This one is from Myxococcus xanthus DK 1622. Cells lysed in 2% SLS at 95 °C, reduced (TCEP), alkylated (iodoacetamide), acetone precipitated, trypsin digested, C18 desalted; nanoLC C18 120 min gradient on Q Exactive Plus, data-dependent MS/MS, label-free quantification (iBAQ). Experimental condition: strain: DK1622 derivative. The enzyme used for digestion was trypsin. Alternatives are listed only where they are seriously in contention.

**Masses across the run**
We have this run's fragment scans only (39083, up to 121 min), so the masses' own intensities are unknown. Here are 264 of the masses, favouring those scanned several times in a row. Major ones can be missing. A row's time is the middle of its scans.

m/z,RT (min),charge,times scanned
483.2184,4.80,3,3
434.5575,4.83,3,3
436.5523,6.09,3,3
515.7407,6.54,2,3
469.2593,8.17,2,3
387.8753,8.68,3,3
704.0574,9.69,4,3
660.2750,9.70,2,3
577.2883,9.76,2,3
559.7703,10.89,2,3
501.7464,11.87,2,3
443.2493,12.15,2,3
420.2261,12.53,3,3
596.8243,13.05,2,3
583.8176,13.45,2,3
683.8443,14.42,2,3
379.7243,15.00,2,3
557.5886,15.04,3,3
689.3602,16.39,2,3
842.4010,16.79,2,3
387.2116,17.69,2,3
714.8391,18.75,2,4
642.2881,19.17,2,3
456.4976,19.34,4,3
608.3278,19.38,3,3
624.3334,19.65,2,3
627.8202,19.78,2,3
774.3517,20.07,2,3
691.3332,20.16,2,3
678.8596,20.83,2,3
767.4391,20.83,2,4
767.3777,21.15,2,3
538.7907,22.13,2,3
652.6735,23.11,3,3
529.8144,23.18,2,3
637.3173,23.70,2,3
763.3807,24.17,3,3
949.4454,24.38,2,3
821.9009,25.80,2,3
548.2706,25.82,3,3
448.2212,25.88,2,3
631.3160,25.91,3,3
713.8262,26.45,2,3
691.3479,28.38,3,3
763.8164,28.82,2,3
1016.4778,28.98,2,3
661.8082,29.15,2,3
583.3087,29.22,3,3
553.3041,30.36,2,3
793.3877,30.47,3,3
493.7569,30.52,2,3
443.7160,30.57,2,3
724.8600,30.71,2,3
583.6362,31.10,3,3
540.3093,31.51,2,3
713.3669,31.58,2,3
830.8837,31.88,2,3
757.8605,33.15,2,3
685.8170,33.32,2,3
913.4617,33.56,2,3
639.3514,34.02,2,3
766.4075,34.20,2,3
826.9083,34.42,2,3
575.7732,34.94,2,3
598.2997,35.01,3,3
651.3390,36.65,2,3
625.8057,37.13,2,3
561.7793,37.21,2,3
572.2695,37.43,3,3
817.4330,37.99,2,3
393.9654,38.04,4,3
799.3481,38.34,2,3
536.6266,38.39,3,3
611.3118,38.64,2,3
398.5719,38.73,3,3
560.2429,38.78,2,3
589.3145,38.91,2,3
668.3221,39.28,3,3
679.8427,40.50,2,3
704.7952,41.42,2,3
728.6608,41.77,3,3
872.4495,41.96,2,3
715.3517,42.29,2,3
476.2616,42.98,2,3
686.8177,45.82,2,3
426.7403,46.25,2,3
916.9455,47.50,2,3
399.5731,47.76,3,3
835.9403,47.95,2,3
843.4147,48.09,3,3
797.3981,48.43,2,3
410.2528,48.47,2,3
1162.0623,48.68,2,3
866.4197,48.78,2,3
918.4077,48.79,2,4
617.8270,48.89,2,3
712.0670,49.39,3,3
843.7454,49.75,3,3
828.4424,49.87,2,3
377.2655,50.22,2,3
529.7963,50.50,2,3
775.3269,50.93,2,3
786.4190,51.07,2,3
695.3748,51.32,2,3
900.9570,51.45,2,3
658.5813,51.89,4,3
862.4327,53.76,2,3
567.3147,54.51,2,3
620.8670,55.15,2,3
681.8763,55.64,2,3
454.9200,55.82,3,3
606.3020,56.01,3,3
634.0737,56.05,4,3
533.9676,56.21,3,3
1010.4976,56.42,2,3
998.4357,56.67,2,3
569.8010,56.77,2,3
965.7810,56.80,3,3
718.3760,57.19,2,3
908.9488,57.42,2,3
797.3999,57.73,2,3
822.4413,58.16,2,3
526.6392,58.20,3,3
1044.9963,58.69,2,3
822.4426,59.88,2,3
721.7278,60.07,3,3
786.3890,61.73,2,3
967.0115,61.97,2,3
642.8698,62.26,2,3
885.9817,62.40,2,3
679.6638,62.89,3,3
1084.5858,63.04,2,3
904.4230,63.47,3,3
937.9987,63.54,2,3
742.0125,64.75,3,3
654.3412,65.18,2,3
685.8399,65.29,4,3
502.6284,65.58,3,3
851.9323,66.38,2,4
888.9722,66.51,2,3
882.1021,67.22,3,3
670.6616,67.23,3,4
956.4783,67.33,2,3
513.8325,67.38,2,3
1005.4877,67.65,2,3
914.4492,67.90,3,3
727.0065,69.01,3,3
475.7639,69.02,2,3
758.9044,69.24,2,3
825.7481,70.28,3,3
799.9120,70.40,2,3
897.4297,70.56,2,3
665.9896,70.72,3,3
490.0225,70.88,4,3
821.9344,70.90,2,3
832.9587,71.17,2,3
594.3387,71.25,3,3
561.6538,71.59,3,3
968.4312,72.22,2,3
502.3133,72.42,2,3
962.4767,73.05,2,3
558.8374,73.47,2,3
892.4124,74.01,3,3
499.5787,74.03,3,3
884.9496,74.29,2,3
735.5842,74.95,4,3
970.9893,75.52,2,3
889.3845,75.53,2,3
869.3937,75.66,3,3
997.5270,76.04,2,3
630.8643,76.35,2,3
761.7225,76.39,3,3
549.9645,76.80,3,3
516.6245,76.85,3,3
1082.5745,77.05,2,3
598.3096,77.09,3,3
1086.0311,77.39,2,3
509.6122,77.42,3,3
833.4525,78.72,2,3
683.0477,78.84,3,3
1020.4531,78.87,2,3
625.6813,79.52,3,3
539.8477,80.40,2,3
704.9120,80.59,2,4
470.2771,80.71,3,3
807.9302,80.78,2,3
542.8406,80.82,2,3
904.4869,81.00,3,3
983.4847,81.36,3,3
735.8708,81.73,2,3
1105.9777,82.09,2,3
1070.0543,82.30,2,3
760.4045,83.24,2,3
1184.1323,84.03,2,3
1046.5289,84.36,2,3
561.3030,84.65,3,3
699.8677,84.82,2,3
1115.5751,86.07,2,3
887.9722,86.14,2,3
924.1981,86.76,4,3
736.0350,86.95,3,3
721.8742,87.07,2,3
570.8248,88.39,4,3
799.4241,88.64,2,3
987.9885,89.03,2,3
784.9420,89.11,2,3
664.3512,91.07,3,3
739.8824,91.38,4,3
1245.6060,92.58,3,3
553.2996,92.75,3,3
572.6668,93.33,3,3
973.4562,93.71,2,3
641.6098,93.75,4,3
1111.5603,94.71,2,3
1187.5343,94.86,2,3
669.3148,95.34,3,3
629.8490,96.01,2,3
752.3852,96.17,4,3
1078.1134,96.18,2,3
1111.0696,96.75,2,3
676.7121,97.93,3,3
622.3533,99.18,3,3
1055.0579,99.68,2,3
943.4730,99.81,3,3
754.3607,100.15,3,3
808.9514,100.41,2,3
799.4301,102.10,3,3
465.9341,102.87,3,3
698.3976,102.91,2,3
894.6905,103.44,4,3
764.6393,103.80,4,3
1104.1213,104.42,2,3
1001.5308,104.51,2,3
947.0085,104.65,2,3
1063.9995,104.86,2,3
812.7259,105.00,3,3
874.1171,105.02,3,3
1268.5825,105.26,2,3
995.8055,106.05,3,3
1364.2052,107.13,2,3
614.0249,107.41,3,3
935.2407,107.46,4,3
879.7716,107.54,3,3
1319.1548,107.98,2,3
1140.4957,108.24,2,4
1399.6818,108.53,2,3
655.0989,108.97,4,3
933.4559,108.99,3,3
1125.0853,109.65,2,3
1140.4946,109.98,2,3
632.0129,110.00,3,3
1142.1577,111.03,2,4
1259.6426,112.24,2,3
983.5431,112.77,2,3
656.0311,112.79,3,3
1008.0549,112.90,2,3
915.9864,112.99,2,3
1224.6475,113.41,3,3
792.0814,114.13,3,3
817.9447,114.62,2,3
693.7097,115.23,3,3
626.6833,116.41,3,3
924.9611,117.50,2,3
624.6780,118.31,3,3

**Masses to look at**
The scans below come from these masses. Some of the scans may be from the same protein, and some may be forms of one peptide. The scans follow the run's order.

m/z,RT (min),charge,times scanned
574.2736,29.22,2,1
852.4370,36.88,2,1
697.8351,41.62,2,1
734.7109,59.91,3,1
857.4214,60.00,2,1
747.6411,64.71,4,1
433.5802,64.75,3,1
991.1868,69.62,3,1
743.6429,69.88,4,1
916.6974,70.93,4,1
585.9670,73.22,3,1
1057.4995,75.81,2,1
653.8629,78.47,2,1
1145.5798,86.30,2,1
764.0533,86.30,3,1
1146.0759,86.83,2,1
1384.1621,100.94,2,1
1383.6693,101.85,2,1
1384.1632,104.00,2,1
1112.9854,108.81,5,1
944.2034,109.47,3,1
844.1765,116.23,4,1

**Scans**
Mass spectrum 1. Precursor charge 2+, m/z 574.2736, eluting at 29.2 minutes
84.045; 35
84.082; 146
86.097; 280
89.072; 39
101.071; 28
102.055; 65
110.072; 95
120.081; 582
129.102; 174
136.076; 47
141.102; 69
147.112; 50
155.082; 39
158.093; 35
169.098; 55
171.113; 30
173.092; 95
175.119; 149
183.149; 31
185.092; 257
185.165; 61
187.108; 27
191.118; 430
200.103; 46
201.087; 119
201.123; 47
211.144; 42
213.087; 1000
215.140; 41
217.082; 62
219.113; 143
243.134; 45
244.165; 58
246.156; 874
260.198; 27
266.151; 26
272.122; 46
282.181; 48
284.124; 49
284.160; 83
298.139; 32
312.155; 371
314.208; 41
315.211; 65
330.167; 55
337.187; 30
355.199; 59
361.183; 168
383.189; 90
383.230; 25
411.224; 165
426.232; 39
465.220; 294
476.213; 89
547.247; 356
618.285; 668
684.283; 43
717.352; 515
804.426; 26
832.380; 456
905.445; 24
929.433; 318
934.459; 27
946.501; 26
Proposed sequence: FAPDVAADDAR (99%)
Source protein: Glutathione peroxidase (MXAN_7090, Q1CWM0)
Marked peaks: y1 175.12 | y2 246.16 | y3 361.18 | y4 476.21 | y5 547.25 | y6 618.29 | y7 717.35 | y8 832.38 | y9 929.43 | y9²⁺ 465.22 | b2 219.11 | y1-NH3 158.09 | a2 191.12 | internal AP-CO 141.10 | internal AP 169.10 | internal VA 171.11 | internal PD-CO 185.09 | internal PD 213.09 | internal APD 284.12 | internal PDV 312.16 | Imm-F 120.08

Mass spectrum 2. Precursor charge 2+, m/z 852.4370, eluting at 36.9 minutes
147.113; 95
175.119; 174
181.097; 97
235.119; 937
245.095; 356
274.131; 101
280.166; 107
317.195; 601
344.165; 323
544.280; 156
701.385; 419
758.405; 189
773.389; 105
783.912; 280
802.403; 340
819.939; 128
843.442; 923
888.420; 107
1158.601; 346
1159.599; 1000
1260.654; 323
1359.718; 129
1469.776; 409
Proposed sequence: not identified

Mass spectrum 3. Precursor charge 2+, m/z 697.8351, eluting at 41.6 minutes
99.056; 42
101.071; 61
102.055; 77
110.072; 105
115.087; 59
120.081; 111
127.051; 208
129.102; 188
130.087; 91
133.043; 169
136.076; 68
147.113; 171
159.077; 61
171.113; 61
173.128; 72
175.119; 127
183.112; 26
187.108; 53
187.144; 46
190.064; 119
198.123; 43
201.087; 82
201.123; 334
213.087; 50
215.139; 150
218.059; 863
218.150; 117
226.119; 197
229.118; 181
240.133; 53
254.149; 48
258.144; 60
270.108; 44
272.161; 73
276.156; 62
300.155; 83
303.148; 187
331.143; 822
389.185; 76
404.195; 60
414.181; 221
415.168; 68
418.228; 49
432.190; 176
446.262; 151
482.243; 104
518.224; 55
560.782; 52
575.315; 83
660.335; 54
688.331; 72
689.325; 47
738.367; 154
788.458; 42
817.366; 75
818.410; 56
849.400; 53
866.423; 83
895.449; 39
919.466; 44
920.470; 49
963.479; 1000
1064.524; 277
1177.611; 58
Proposed sequence: C[+57.0215]GLTPQYEGLEK (99%)
Source protein: Glutathione peroxidase (MXAN_7090, Q1CWM0)
Marked peaks: y1 147.11 | y2 276.16 | y4 446.26 | y6 738.37 | y7 866.42 | y8 963.48 | y8²⁺ 482.24 | y9 1064.52 | y10 1177.61 | b2 218.06 | b3 331.14 | b4 432.19 | y1-H2O 129.10 | y1-NH3 130.09 | y2-H2O 258.14 | y7-NH3 849.40 | b4-H2O 414.18 | a1 133.04 | a2 190.06 | a3 303.15 | a4 404.20 | precursor-NH3²⁺ 689.33 | internal GL 171.11 | internal LT-CO 187.14 | internal PQ-CO 198.12 | internal LT 215.14 | internal PQ 226.12 | internal GLT-H2O 254.15 | internal GLT 272.16 | internal EGL 300.16 | internal PQY 389.19 | internal PQYE 518.22 | internal PQYEGL 688.33 | Imm-Q 101.07 | Imm-E 102.06 | Imm-Y 136.08

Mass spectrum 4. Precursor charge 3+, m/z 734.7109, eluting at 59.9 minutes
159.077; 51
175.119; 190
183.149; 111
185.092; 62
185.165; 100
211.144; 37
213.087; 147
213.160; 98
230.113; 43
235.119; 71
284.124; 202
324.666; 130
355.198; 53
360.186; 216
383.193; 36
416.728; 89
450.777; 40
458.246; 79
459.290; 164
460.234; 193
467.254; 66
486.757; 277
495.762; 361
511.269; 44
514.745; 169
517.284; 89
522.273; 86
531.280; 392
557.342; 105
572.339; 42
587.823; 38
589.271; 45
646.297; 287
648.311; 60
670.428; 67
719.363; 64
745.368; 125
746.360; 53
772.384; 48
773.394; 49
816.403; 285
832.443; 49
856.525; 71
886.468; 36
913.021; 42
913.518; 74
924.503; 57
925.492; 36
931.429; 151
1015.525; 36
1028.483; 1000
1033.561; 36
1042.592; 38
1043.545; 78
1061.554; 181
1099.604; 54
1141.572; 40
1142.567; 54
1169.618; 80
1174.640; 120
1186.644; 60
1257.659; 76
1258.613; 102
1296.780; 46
Proposed sequence: HPLYHALTGAIPDAVGEGPMR (99%)
Source protein: Glutathione peroxidase (MXAN_7090, Q1CWM0)
Marked peaks: y1 175.12 | y4 460.23 | y5 589.27 | y6 646.30 | y7 745.37 | y8 816.40 | y9 931.43 | y10 1028.48 | y10²⁺ 514.75 | y11 1141.57 | b2 235.12 | b4 511.27 | b5²⁺ 324.67 | b6 719.36 | b6²⁺ 360.19 | b7 832.44 | b7²⁺ 416.73 | b8²⁺ 467.25 | b9²⁺ 495.76 | b10 1061.55 | b10²⁺ 531.28 | b11 1174.64 | b11²⁺ 587.82 | b8-H2O²⁺ 458.25 | b9-H2O²⁺ 486.76 | b10-H2O 1043.55 | b10-H2O²⁺ 522.27 | a10 1033.56 | internal TG 159.08 | internal PL-CO 183.15 | internal PD-CO 185.09 | internal PL 211.14 | internal PD 213.09 | internal TGA 230.11 | internal PDA 284.12 | internal PDAV 383.19 | y11 isotope 1142.57

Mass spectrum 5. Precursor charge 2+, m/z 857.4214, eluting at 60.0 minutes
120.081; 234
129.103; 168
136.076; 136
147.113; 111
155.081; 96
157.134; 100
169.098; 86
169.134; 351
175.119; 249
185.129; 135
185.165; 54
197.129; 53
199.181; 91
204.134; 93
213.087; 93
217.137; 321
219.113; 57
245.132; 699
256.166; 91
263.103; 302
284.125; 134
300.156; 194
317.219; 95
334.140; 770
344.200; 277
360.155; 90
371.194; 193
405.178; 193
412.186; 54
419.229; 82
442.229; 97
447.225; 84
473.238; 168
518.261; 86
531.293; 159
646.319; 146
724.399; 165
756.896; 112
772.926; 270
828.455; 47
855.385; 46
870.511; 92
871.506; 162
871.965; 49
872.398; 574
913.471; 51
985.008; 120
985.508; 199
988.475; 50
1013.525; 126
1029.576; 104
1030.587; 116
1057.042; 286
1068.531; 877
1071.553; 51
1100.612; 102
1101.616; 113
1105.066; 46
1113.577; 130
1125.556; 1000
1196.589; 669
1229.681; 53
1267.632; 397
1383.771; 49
Proposed sequence: FDALAAGPVPEDENLR (90%)
Source protein: 3-deoxy-D-manno-octulosonic acid transferase (kdtA, Q1D397)
Marked peaks: y1 175.12 | y4 531.29 | y10 1125.56 | y11 1196.59 | y12 1267.63 | b2 263.10 | b3 334.14 | b4 447.23 | b5 518.26 | b7 646.32 | b11 1068.53 | y7-NH3 855.39 | a4 419.23 | internal GP 155.08 | internal AL-CO 157.13 | internal PV-CO 169.13 | internal AL 185.13 | internal PV 197.13 | internal ALA 256.17 | internal DAL 300.16 | internal DALA 371.19 | Imm-F 120.08

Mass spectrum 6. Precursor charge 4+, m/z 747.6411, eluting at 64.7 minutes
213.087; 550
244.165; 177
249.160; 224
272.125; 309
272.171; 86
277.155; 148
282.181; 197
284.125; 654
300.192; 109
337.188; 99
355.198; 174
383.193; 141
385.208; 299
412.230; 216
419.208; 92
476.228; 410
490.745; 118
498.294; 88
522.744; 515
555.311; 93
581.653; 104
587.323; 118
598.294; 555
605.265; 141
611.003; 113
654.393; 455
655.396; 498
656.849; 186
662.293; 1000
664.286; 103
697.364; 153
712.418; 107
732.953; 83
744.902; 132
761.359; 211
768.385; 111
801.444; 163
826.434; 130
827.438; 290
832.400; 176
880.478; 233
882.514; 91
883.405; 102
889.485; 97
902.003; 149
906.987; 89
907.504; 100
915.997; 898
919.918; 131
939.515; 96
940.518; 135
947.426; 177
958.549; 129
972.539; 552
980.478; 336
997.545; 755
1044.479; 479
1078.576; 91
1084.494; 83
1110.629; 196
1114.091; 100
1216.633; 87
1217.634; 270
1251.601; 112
Proposed sequence: ISVVGADKHPLYHALTGAIPDAVGEGPM[+15.9949]R (99%)
Source protein: Glutathione peroxidase (MXAN_7090, Q1CWM0)
Marked peaks: y3 419.21 | y4 476.23 | y5 605.27 | y6 662.29 | y7 761.36 | y8 832.40 | y9 947.43 | y10 1044.48 | y10²⁺ 522.74 | b3 300.19 | b9 907.50 | b14²⁺ 744.90 | b15²⁺ 801.44 | b17²⁺ 880.48 | b17³⁺ 587.32 | b18²⁺ 916.00 | b18³⁺ 611.00 | b19²⁺ 972.54 | b21²⁺ 1078.58 | b22²⁺ 1114.09 | y4-CH4SO 412.23 | y6-CH4SO 598.29 | y7-CH4SO 697.36 | y10-CH4SO 980.48 | y10-CH4SO²⁺ 490.75 | b3-H2O 282.18 | b18-H2O²⁺ 906.99 | internal PD 213.09 | internal LY-CO 249.16 | internal LY 277.16 | internal PDA 284.13 | internal PDAV 383.19

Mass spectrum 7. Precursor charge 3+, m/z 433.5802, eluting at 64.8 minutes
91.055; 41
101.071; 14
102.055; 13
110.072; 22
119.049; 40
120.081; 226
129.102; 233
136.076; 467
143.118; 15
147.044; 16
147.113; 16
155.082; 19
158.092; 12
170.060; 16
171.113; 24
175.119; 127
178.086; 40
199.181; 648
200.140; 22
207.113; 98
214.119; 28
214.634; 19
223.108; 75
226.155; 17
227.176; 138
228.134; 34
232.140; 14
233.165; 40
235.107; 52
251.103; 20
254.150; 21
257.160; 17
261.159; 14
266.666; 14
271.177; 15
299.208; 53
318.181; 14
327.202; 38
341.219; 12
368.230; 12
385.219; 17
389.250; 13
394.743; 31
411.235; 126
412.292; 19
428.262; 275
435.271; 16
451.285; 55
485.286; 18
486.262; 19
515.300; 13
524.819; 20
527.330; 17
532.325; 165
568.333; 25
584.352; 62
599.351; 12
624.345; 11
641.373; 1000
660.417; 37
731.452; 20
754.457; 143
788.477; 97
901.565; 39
Proposed sequence: YSFLGAKPFLR (99%)
Source protein: Para-aminobenzoate synthase, component I (MXAN_1590, Q1DBY1)
Marked peaks: y1 175.12 | y3 435.27 | y4 532.33 | y4²⁺ 266.67 | y5 660.42 | y6 731.45 | y7 788.48 | y7²⁺ 394.74 | y8 901.57 | y8²⁺ 451.29 | y9²⁺ 524.82 | y10²⁺ 568.33 | b2 251.10 | y1-NH3 158.09 | y2-NH3 271.18 | y4-NH3 515.30 | a2 223.11 | internal GAK 257.16 | internal FLG 318.18 | Imm-F 120.08 | Imm-Y 136.08

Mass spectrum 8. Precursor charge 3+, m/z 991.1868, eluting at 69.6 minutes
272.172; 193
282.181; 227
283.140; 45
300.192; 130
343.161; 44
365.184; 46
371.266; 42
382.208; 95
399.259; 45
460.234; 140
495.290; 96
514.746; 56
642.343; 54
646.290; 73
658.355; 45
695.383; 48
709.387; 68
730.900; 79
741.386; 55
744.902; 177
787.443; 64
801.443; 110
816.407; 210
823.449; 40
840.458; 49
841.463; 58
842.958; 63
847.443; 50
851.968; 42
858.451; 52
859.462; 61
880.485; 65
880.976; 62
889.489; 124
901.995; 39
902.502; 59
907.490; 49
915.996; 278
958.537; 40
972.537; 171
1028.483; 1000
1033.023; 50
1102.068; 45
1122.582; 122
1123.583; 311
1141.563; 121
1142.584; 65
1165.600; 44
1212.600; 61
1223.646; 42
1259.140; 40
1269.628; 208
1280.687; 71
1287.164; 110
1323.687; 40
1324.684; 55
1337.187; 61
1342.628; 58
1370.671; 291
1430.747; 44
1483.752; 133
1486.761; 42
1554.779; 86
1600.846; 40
Against scan 6, this peptide measures about 16.00 Da lighter. Recurring here: scan 6's b3, b9, b14²⁺, b15²⁺, b17²⁺, b18²⁺ and b19²⁺. Shifted by that mass, divided by the ion's charge: that scan's y4 to 460.23, y6 to 646.29, y8 to 816.41, y10 to 1028.48, y10²⁺ to 514.75.
Proposed sequence: ISVVGADKHPLYHALTGAIPDAVGEGPMR (99%)
Source protein: Glutathione peroxidase (MXAN_7090, Q1CWM0)
Marked peaks: y4 460.23 | y6 646.29 | y8 816.41 | y10 1028.48 | y10²⁺ 514.75 | y11 1141.56 | y12 1212.60 | y13 1269.63 | y14 1370.67 | y15 1483.75 | y16 1554.78 | y20²⁺ 1033.02 | y22²⁺ 1165.60 | y25²⁺ 1287.16 | b3 300.19 | b4 399.26 | b7 642.34 | b9 907.49 | b12 1280.69 | b13²⁺ 709.39 | b14²⁺ 744.90 | b15²⁺ 801.44 | b16²⁺ 851.97 | b17²⁺ 880.49 | b18²⁺ 916.00 | b19²⁺ 972.54 | b3-H2O 282.18 | b9-H2O 889.49 | b16-H2O²⁺ 842.96 | b27-H2O²⁺ 1324.68 | a4 371.27 | internal VGAD 343.16 | internal PLYHAL 695.38

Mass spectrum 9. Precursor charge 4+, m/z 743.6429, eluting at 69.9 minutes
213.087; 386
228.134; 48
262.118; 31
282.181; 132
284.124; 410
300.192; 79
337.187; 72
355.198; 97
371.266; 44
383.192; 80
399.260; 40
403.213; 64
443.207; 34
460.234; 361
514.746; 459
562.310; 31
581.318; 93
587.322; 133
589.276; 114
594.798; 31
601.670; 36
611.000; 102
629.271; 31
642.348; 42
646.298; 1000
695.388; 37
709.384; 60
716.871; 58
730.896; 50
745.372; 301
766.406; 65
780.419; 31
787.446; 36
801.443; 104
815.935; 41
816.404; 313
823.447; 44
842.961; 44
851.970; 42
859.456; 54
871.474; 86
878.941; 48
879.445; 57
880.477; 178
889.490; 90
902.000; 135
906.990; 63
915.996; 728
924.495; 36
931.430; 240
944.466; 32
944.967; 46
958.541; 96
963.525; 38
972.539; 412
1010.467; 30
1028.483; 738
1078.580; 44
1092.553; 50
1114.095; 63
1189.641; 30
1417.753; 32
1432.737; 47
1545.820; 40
Same neutral mass as scan 8, in a different charge state and at about the same time. Shared peaks include that scan's b17²⁺, b18²⁺, b19²⁺, y4, y6, y8, y10 and y10²⁺.
Proposed sequence: ISVVGADKHPLYHALTGAIPDAVGEGPMR (99%)
Source protein: Glutathione peroxidase (MXAN_7090, Q1CWM0)
Marked peaks: y3 403.21 | y4 460.23 | y5 589.28 | y6 646.30 | y7 745.37 | y8 816.40 | y9 931.43 | y10 1028.48 | y10²⁺ 514.75 | b3 300.19 | b4 399.26 | b7 642.35 | b13 1417.75 | b13²⁺ 709.38 | b15²⁺ 801.44 | b16²⁺ 851.97 | b17²⁺ 880.48 | b17³⁺ 587.32 | b18²⁺ 916.00 | b18³⁺ 611.00 | b19²⁺ 972.54 | b21²⁺ 1078.58 | b22²⁺ 1114.10 | y4-NH3 443.21 | y6-NH3 629.27 | y10-H2O 1010.47 | y21-H2O²⁺ 1092.55 | b3-H2O 282.18 | b9-H2O 889.49 | b16-H2O²⁺ 842.96 | b17-H2O²⁺ 871.47 | b18-H2O²⁺ 906.99 | b19-H2O²⁺ 963.53 | a4 371.27 | internal PD 213.09 | internal VGA 228.13 | internal PDA 284.12 | internal PDAV 383.19 | internal PLYHAL 695.39

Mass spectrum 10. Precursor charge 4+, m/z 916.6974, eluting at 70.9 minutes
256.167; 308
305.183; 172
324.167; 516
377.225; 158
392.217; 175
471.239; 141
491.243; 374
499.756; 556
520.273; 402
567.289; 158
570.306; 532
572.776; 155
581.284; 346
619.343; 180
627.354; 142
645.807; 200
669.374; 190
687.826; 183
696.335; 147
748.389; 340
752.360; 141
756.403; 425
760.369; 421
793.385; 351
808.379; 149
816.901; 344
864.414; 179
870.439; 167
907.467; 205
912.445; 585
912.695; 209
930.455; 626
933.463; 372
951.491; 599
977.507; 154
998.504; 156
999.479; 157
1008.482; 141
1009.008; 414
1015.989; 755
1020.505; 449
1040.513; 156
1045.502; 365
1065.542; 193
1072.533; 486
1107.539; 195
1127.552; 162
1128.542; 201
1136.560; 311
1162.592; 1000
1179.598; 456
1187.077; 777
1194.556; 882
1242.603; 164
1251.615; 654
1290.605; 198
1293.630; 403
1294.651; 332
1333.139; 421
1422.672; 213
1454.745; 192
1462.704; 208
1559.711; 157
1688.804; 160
Proposed sequence: unknown

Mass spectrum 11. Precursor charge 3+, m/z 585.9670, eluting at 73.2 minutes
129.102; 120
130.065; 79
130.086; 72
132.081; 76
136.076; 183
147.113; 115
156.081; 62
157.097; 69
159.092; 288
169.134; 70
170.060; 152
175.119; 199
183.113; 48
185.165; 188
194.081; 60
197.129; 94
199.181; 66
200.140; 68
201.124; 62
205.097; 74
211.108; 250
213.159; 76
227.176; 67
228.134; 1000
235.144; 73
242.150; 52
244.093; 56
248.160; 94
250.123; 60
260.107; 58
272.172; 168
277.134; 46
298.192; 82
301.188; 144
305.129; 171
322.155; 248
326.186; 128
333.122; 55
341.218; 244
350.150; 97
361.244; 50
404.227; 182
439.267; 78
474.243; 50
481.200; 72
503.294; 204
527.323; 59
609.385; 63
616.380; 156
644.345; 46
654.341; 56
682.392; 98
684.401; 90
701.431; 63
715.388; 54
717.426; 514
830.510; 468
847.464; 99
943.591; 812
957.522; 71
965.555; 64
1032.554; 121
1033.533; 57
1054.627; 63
Proposed sequence: WYVGAFGQYSHVLTK (99%)
Source protein: Outer membrane protein beta-barrel domain-containing protein (MXAN_5491, Q1D139)
Marked peaks: y1 147.11 | y2 248.16 | y3 361.24 | y6 684.40 | y7 847.46 | y9 1032.55 | y12²⁺ 654.34 | b2 350.15 | y1-H2O 129.10 | y1-NH3 130.09 | y8-H2O 957.52 | a2 322.16 | Imm-Y 136.08 | Imm-W 159.09
Probable second peptide in the scan: VQLLTLVGATR [z=2] - y1 175.12 | b2 228.13 | b3 341.22 | y4 404.23 | y5 503.29 | y6 616.38 | y7 717.43 | y8 830.51 | y9 943.59

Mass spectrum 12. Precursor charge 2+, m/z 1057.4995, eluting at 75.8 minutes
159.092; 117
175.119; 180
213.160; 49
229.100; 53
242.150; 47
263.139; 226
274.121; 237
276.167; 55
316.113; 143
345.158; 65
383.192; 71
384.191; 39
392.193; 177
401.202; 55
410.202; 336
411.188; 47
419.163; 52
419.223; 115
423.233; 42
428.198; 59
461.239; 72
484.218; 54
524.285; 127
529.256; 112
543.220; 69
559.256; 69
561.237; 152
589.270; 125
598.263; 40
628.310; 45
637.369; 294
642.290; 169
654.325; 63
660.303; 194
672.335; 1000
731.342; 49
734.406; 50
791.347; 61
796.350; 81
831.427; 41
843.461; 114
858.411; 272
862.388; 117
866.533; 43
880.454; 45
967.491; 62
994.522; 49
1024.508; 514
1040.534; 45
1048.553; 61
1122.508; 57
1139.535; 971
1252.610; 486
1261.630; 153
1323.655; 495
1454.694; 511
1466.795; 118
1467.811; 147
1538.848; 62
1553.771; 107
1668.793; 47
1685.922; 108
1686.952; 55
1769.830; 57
Proposed sequence: unassigned

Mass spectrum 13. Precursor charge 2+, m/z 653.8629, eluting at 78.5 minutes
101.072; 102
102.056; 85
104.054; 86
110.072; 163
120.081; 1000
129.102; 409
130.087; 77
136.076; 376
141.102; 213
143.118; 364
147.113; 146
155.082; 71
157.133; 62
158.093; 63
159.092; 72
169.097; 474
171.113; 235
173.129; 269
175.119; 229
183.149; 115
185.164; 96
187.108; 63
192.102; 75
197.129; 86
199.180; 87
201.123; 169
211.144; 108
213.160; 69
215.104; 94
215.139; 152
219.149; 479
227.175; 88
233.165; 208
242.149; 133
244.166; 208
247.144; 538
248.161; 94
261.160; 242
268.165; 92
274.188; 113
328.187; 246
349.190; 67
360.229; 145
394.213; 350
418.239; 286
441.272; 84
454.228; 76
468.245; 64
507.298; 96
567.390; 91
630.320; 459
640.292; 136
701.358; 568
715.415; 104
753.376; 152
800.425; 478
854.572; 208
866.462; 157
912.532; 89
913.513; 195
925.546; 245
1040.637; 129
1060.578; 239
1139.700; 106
Proposed sequence: FVFLVAPDGSVR (99%)
Source protein: Lipoprotein (MXAN_1518, Q1DC53)
Marked peaks: y1 175.12 | y2 274.19 | y4 418.24 | y6 630.32 | y7 701.36 | y8 800.43 | y9 913.51 | y10 1060.58 | b2 247.14 | b3 394.21 | b4 507.30 | y1-NH3 158.09 | a2 219.15 | internal AP-CO 141.10 | internal VA-CO 143.12 | internal AP 169.10 | internal VA 171.11 | internal LV-CO 185.16 | internal SV 187.11 | internal LV 213.16 | internal FL-CO 233.17 | internal FL 261.16 | internal VAP 268.17 | internal VFL 360.23 | Imm-F 120.08

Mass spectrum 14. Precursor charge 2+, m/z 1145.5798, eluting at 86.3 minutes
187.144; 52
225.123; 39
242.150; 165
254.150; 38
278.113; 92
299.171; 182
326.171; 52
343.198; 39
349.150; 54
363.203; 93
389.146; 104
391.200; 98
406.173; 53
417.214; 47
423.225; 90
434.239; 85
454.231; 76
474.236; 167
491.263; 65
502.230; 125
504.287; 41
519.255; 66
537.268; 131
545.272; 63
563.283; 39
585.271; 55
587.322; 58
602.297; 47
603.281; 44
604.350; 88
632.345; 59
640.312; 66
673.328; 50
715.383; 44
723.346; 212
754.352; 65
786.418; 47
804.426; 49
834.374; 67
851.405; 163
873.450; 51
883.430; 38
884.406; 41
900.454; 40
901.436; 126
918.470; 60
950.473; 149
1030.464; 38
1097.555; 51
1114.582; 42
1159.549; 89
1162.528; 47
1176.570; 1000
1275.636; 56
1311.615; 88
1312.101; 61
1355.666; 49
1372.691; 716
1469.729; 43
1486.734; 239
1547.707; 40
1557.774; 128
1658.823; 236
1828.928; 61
Proposed sequence: LQGYGITANPVPEVQWNFEK (99%)
Source protein: Glutathione peroxidase (MXAN_7090, Q1CWM0)
Marked peaks: y3 423.23 | y4 537.27 | y5 723.35 | y6 851.41 | y7 950.47 | y9 1176.57 | y10 1275.64 | y11 1372.69 | y12 1486.73 | y13 1557.77 | y14 1658.82 | y16 1828.93 | b2 242.15 | b3 299.17 | b5 519.26 | b6 632.35 | b8 804.43 | b9 918.47 | b11 1114.58 | y6-NH3 834.37 | y9-NH3 1159.55 | y11-NH3 1355.67 | b2-NH3 225.12 | b5-NH3 502.23 | b7-H2O 715.38 | b8-H2O 786.42 | b9-H2O 900.45 | b9-NH3 901.44 | b11-NH3 1097.56 | a5 491.26 | a6 604.35 | internal GYG 278.11 | internal VPE 326.17 | internal GITA 343.20 | internal QGY 349.15 | internal GYGI 391.20 | internal QGYG 406.17 | internal PEVQ 454.23 | internal PEVQW 640.31 | internal PEVQWN 754.35

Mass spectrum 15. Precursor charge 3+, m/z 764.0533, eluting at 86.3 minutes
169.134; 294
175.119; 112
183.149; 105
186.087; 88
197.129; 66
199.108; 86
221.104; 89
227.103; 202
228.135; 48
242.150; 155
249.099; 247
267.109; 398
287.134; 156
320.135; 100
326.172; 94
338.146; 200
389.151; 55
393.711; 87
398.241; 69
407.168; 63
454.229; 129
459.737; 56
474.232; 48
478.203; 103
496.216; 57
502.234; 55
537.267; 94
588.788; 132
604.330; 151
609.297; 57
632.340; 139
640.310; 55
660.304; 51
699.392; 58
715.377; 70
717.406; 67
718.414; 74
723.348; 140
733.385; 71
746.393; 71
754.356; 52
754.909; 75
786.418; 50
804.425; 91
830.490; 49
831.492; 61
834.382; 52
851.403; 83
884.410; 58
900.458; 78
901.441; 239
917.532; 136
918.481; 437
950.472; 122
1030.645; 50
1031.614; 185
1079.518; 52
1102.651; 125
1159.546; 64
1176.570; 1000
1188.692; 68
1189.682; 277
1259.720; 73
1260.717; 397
The same neutral mass as scan 14, at another charge and at about the same time. Recurring here: that scan's b2, b6, b8, y4, y5, y6, y7 and y9.
Proposed sequence: LQGYGITANPVPEVQWNFEK (99%)
Source protein: Glutathione peroxidase (MXAN_7090, Q1CWM0)
Marked peaks: y4 537.27 | y5 723.35 | y6 851.40 | y7 950.47 | y8 1079.52 | y9 1176.57 | y9²⁺ 588.79 | b2 242.15 | b6 632.34 | b7 733.39 | b8 804.43 | y6-NH3 834.38 | y9-NH3 1159.55 | b5-NH3 502.23 | b7-H2O 715.38 | b8-H2O 786.42 | b9-H2O 900.46 | b9-NH3 901.44 | internal TAN 287.13 | internal VPE 326.17 | internal PEVQ 454.23 | internal PEVQW 640.31 | internal PEVQWN 754.36
Probable second peptide in the scan: EHASALSLLGMLQR [z=2] - y1 175.12 | b2 267.11 | b3 338.15 | b5 496.22 | b6 609.30 | y6 717.41 | y7 830.49 | y12 1259.72

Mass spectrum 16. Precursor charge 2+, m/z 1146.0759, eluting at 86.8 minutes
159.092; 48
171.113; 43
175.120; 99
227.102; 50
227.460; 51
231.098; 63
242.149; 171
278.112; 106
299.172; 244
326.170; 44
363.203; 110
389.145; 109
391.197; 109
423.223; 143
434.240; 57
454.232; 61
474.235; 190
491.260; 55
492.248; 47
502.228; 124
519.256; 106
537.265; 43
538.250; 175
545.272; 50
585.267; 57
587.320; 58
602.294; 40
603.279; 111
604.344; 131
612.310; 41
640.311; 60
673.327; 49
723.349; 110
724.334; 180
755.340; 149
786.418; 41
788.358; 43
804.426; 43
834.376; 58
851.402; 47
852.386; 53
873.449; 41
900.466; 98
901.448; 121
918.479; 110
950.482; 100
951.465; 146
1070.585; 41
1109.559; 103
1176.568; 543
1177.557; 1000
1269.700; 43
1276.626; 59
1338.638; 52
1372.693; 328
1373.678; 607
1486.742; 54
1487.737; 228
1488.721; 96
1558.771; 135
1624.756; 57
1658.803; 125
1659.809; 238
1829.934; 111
Against scan 14, the neutral mass is about 0.99 Da heavier. Shared peaks include that scan's b2, b3, b5, b8, b9 and y3. Shifted by that mass: that scan's y4 to 538.25, y5 to 724.33, y6 to 852.39, y7 to 951.47, y9 to 1177.56.
Proposed sequence: LQGYGITANPVPEVQWN[+0.9840]FEK (95%)
Source protein: Glutathione peroxidase (MXAN_7090, Q1CWM0)
Marked peaks: y3 423.22 | y4 538.25 | y5 724.33 | y6 852.39 | y7 951.47 | y9 1177.56 | y10 1276.63 | y11 1373.68 | y12 1487.74 | y13 1558.77 | y14 1659.81 | y16 1829.93 | b2 242.15 | b3 299.17 | b5 519.26 | b8 804.43 | b9 918.48 | y6-H2O 834.38 | b5-NH3 502.23 | b8-H2O 786.42 | b9-H2O 900.47 | b9-NH3 901.45 | a5 491.26 | internal GI 171.11 | internal PE 227.10 | internal GYG 278.11 | internal VPE 326.17 | internal GYGI 391.20 | internal PEVQ 454.23 | internal PEVQW 640.31 | internal PEVQWN[+0.9840] 755.34 | Imm-W 159.09

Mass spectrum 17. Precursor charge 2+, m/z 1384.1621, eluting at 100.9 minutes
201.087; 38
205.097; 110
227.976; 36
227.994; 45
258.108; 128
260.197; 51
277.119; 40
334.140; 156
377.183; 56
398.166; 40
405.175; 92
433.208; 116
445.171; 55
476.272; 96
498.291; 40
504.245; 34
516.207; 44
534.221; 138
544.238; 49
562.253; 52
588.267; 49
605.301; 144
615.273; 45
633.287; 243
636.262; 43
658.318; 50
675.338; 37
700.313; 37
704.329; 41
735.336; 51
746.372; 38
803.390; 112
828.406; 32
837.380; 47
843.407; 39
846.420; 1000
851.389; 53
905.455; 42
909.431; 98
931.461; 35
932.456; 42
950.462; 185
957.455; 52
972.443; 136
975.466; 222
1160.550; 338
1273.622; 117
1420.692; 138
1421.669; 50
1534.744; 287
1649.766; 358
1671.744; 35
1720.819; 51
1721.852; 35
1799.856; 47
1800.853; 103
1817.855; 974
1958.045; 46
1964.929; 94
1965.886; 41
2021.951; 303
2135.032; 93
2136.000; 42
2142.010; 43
Proposed sequence: AEGFEVLGFPAN[+0.9840]NFLGQEPGSESEIK (90%); else AEGFEVLGFPANN[+0.9840]FLGQEPGSESEIK (5%)
Too few site-determining ions to place the modification firmly.
Source protein: Glutathione peroxidase (MXAN_7090, Q1CWM0)
Marked peaks for the first candidate: y2 260.20 | y4 476.27 | y8 846.42 | y9 975.47 | y11 1160.55 | y12 1273.62 | y13 1420.69 | y14 1534.74 | y15 1649.77 | y16 1720.82 | y17 1817.86 | y17²⁺ 909.43 | y18 1964.93 | y19 2021.95 | y20 2135.03 | b2 201.09 | b3 258.11 | b4 405.18 | b5 534.22 | b6 633.29 | b7 746.37 | b8 803.39 | b9 950.46 | y8-H2O 828.41 | y9-H2O 957.46 | y17-H2O 1799.86 | b5-H2O 516.21 | b6-H2O 615.27 | b9-H2O 932.46 | a4 377.18 | internal GF 205.10 | internal FE 277.12 | internal EGF 334.14 | internal PAN[+0.9840]N 398.17 | internal GFEV 433.21 | internal PAN[+0.9840]NFL 658.32

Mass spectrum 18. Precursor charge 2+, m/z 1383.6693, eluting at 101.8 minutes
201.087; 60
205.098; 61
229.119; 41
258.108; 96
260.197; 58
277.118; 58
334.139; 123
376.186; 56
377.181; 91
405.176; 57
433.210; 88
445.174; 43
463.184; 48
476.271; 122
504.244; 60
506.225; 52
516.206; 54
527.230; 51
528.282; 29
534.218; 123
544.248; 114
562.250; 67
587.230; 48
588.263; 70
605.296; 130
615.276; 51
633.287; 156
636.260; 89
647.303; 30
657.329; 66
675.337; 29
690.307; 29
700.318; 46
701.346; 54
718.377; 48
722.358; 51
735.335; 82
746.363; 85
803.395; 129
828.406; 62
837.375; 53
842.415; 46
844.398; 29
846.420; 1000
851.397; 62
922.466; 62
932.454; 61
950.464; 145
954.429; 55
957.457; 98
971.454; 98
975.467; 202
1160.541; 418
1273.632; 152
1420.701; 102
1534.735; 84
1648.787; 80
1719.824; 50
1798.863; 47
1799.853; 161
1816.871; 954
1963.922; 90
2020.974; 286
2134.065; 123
Against scan 17, this peptide measures about 0.99 Da lighter. Recurring here: scan 17's y2, y4, y8, y9, y11, y12, y13 and y14. Moved by the same mass: scan 17's y15 to 1648.79, y16 to 1719.82, y17 to 1816.87, y18 to 1963.92, y19 to 2020.97.
Proposed sequence: AEGFEVLGFPANNFLGQEPGSESEIK (99%)
Source protein: Glutathione peroxidase (MXAN_7090, Q1CWM0)
Marked peaks: y2 260.20 | y4 476.27 | y8 846.42 | y9 975.47 | y11 1160.54 | y12 1273.63 | y13 1420.70 | y14 1534.74 | y15 1648.79 | y16 1719.82 | y17 1816.87 | y18 1963.92 | y19 2020.97 | y20 2134.07 | b2 201.09 | b3 258.11 | b4 405.18 | b5 534.22 | b6 633.29 | b7 746.36 | b8 803.40 | b9 950.46 | y8-H2O 828.41 | y9-H2O 957.46 | y16-H2O²⁺ 851.40 | y17-H2O 1798.86 | y17-NH3 1799.85 | b5-H2O 516.21 | b6-H2O 615.28 | b9-H2O 932.45 | a4 377.18 | a5 506.23 | a6 605.30 | a7 718.38 | a9 922.47 | internal GF 205.10 | internal EV 229.12 | internal FE 277.12 | internal EGF 334.14 | internal FEV 376.19 | internal GFEV 433.21 | internal EGFE 463.18 | internal PANNF 544.25 | internal PGSESE 587.23

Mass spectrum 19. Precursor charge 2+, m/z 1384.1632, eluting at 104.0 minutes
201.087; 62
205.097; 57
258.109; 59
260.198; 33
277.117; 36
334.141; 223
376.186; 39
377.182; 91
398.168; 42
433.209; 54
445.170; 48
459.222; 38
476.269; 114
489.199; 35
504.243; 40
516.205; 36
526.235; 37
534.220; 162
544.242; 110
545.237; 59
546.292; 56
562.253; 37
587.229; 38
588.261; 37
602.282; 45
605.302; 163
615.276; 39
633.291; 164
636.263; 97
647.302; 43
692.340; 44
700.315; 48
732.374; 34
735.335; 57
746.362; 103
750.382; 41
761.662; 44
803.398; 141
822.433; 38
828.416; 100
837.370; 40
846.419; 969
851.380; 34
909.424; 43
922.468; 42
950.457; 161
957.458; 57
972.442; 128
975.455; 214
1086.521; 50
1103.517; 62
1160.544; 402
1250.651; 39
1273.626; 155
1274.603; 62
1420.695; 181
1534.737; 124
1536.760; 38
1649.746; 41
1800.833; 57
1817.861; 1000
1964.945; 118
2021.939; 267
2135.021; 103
Same precursor as scan 17, but 3 min later. Recurring here: that scan's y13, y14, y15, y17, y17²⁺, y18, y19 and y20.
Proposed sequence: AEGFEVLGFPAN[+0.9840]NFLGQEPGSESEIK (95%)
Source protein: Glutathione peroxidase (MXAN_7090, Q1CWM0)
Marked peaks: y2 260.20 | y4 476.27 | y6 692.34 | y8 846.42 | y9 975.46 | y10 1103.52 | y11 1160.54 | y12 1273.63 | y13 1420.70 | y14 1534.74 | y15 1649.75 | y17 1817.86 | y17²⁺ 909.42 | y18 1964.95 | y19 2021.94 | y20 2135.02 | b2 201.09 | b3 258.11 | b5 534.22 | b6 633.29 | b7 746.36 | b8 803.40 | b9 950.46 | y8-H2O 828.42 | y9-H2O 957.46 | y17-NH3 1800.83 | b5-H2O 516.21 | b6-H2O 615.28 | a9 922.47 | internal GF 205.10 | internal FE 277.12 | internal EGF 334.14 | internal FEV 376.19 | internal PAN[+0.9840]N 398.17 | internal GFEV 433.21 | internal PAN[+0.9840]NF 545.24 | internal PGSESE 587.23

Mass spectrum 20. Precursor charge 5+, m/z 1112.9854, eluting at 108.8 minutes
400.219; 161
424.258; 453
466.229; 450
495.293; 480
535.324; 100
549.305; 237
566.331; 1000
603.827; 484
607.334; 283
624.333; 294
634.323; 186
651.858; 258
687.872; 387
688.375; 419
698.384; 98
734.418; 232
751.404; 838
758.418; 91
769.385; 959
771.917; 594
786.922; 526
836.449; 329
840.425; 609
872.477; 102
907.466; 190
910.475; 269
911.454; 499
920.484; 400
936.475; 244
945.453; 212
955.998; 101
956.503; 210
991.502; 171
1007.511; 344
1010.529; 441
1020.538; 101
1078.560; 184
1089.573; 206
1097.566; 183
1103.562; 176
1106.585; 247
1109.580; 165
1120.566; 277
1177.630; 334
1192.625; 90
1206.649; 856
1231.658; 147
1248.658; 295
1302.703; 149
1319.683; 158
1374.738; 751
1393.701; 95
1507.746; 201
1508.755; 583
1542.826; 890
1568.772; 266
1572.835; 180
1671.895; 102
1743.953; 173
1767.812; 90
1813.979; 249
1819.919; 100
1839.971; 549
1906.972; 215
Proposed sequence: no reliable match

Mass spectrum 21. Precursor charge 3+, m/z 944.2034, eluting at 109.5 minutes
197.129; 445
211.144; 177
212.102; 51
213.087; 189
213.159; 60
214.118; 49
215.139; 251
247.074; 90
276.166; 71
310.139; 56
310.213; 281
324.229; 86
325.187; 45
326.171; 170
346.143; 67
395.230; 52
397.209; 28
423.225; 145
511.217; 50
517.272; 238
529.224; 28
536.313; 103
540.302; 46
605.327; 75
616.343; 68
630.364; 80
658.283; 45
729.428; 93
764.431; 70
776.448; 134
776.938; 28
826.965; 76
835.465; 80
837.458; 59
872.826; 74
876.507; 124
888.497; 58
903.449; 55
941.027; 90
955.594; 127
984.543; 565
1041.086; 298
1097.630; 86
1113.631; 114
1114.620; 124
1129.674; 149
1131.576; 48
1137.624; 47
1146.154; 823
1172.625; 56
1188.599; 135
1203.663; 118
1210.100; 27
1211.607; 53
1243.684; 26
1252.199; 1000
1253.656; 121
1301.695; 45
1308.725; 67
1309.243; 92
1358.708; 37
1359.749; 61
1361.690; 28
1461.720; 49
Proposed sequence: ITLPDPLISEVTPVREDLLLVPTSGR (99%)
Source protein: Lipoprotein (MXAN_1518, Q1DC53)
Marked peaks: y5 517.27 | y6 616.34 | y7 729.43 | y9 955.59 | y14²⁺ 776.45 | y15²⁺ 826.97 | y16²⁺ 876.51 | y17²⁺ 941.03 | y18²⁺ 984.54 | y19²⁺ 1041.09 | y20²⁺ 1097.63 | y21²⁺ 1146.15 | y22²⁺ 1203.66 | y23²⁺ 1252.20 | y24²⁺ 1308.73 | y24³⁺ 872.83 | b2 215.14 | b5 540.30 | y23-NH3²⁺ 1243.68 | b2-H2O 197.13 | b3-H2O 310.21 | internal LP 211.14 | internal PD 213.09 | internal LV 213.16 | internal PDP 310.14 | internal PLI 324.23 | internal LPD 326.17 | internal LPDP 423.23 | internal PDPLI 536.31

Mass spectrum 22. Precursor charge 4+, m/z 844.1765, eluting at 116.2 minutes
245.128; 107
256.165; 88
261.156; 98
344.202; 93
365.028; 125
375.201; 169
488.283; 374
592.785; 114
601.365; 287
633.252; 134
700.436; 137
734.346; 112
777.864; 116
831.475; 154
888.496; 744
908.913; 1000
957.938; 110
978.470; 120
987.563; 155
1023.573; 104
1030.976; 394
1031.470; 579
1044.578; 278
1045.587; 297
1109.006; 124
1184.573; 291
Proposed sequence: FGPHVQYHFAPDASFDPFVGLGVGMVLLNNK (99%)
Source protein: Outer membrane protein beta-barrel domain-containing protein (MXAN_5491, Q1D139)
Marked peaks: y2 261.16 | y3 375.20 | y4 488.28 | y5 601.37 | y6 700.44 | y7 831.48 | y8 888.50 | y9 987.56 | y10 1044.58 | b10 1184.57 | b10²⁺ 592.79 | b13²⁺ 734.35 | b14²⁺ 777.86 | b16²⁺ 908.91 | b18²⁺ 1030.98 | b20²⁺ 1109.01 | internal PF 245.13 | internal MVL 344.20 | internal PDASFD 633.25 | b18²⁺ isotope 1031.47 | y10 isotope 1045.59

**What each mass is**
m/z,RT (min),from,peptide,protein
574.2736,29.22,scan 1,FAPDVAADDAR,Glutathione peroxidase (Q1CWM0)
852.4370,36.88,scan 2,not assigned,-
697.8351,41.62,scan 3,C[+57.0215]GLTPQYEGLEK,Glutathione peroxidase (Q1CWM0)
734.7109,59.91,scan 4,HPLYHALTGAIPDAVGEGPMR,Glutathione peroxidase (Q1CWM0)
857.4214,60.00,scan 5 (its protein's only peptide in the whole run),FDALAAGPVPEDENLR,kdtA (rests on one peptide)
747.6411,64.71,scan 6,ISVVGADKHPLYHALTGAIPDAVGEGPM[+15.9949]R,Glutathione peroxidase (Q1CWM0)
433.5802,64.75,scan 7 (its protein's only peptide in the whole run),YSFLGAKPFLR,"Para-aminobenzoate synthase, component I (Q1DBY1) (rests on one peptide)"
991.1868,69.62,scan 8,ISVVGADKHPLYHALTGAIPDAVGEGPMR,Glutathione peroxidase (Q1CWM0)
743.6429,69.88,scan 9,ISVVGADKHPLYHALTGAIPDAVGEGPMR,Glutathione peroxidase (Q1CWM0)
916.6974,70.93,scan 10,not assigned,-
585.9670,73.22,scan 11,WYVGAFGQYSHVLTK,Outer membrane protein beta-barrel domain-containing protein (Q1D139)
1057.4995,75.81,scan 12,not assigned,-
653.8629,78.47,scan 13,FVFLVAPDGSVR,Lipoprotein (Q1DC53)
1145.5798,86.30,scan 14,LQGYGITANPVPEVQWNFEK,Glutathione peroxidase (Q1CWM0)
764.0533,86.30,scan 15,LQGYGITANPVPEVQWNFEK,Glutathione peroxidase (Q1CWM0)
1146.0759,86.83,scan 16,LQGYGITANPVPEVQWN[+0.9840]FEK,Glutathione peroxidase (Q1CWM0)
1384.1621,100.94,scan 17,AEGFEVLGFPAN[+0.9840]NFLGQEPGSESEIK (site uncertain),Glutathione peroxidase (Q1CWM0)
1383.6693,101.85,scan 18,AEGFEVLGFPANNFLGQEPGSESEIK,Glutathione peroxidase (Q1CWM0)
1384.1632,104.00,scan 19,AEGFEVLGFPAN[+0.9840]NFLGQEPGSESEIK,Glutathione peroxidase (Q1CWM0)
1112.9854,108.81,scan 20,not assigned,-
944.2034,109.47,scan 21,ITLPDPLISEVTPVREDLLLVPTSGR,Lipoprotein (Q1DC53)
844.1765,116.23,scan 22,FGPHVQYHFAPDASFDPFVGLGVGMVLLNNK,Outer membrane protein beta-barrel domain-containing protein (Q1D139)

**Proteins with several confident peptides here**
- Scans 1, 3, 4, 6, 8, 9, 14, 15, 16, 17, 18 and 19: 6 peptides of Glutathione peroxidase (MXAN_7090, Q1CWM0). These scans cover residues 37-48, 55-80, 97-125, 128-147 and 160-170 of its 183 residues.
- Scans 11 and 22: 2 peptides of Outer membrane protein beta-barrel domain-containing protein (MXAN_5491, Q1D139). These scans cover residues 93-107 and 126-156 of its 251 residues.
- Scans 13 and 21: 2 peptides of Lipoprotein (MXAN_1518, Q1DC53). These scans cover residues 132-143 and 284-309 of its 363 residues.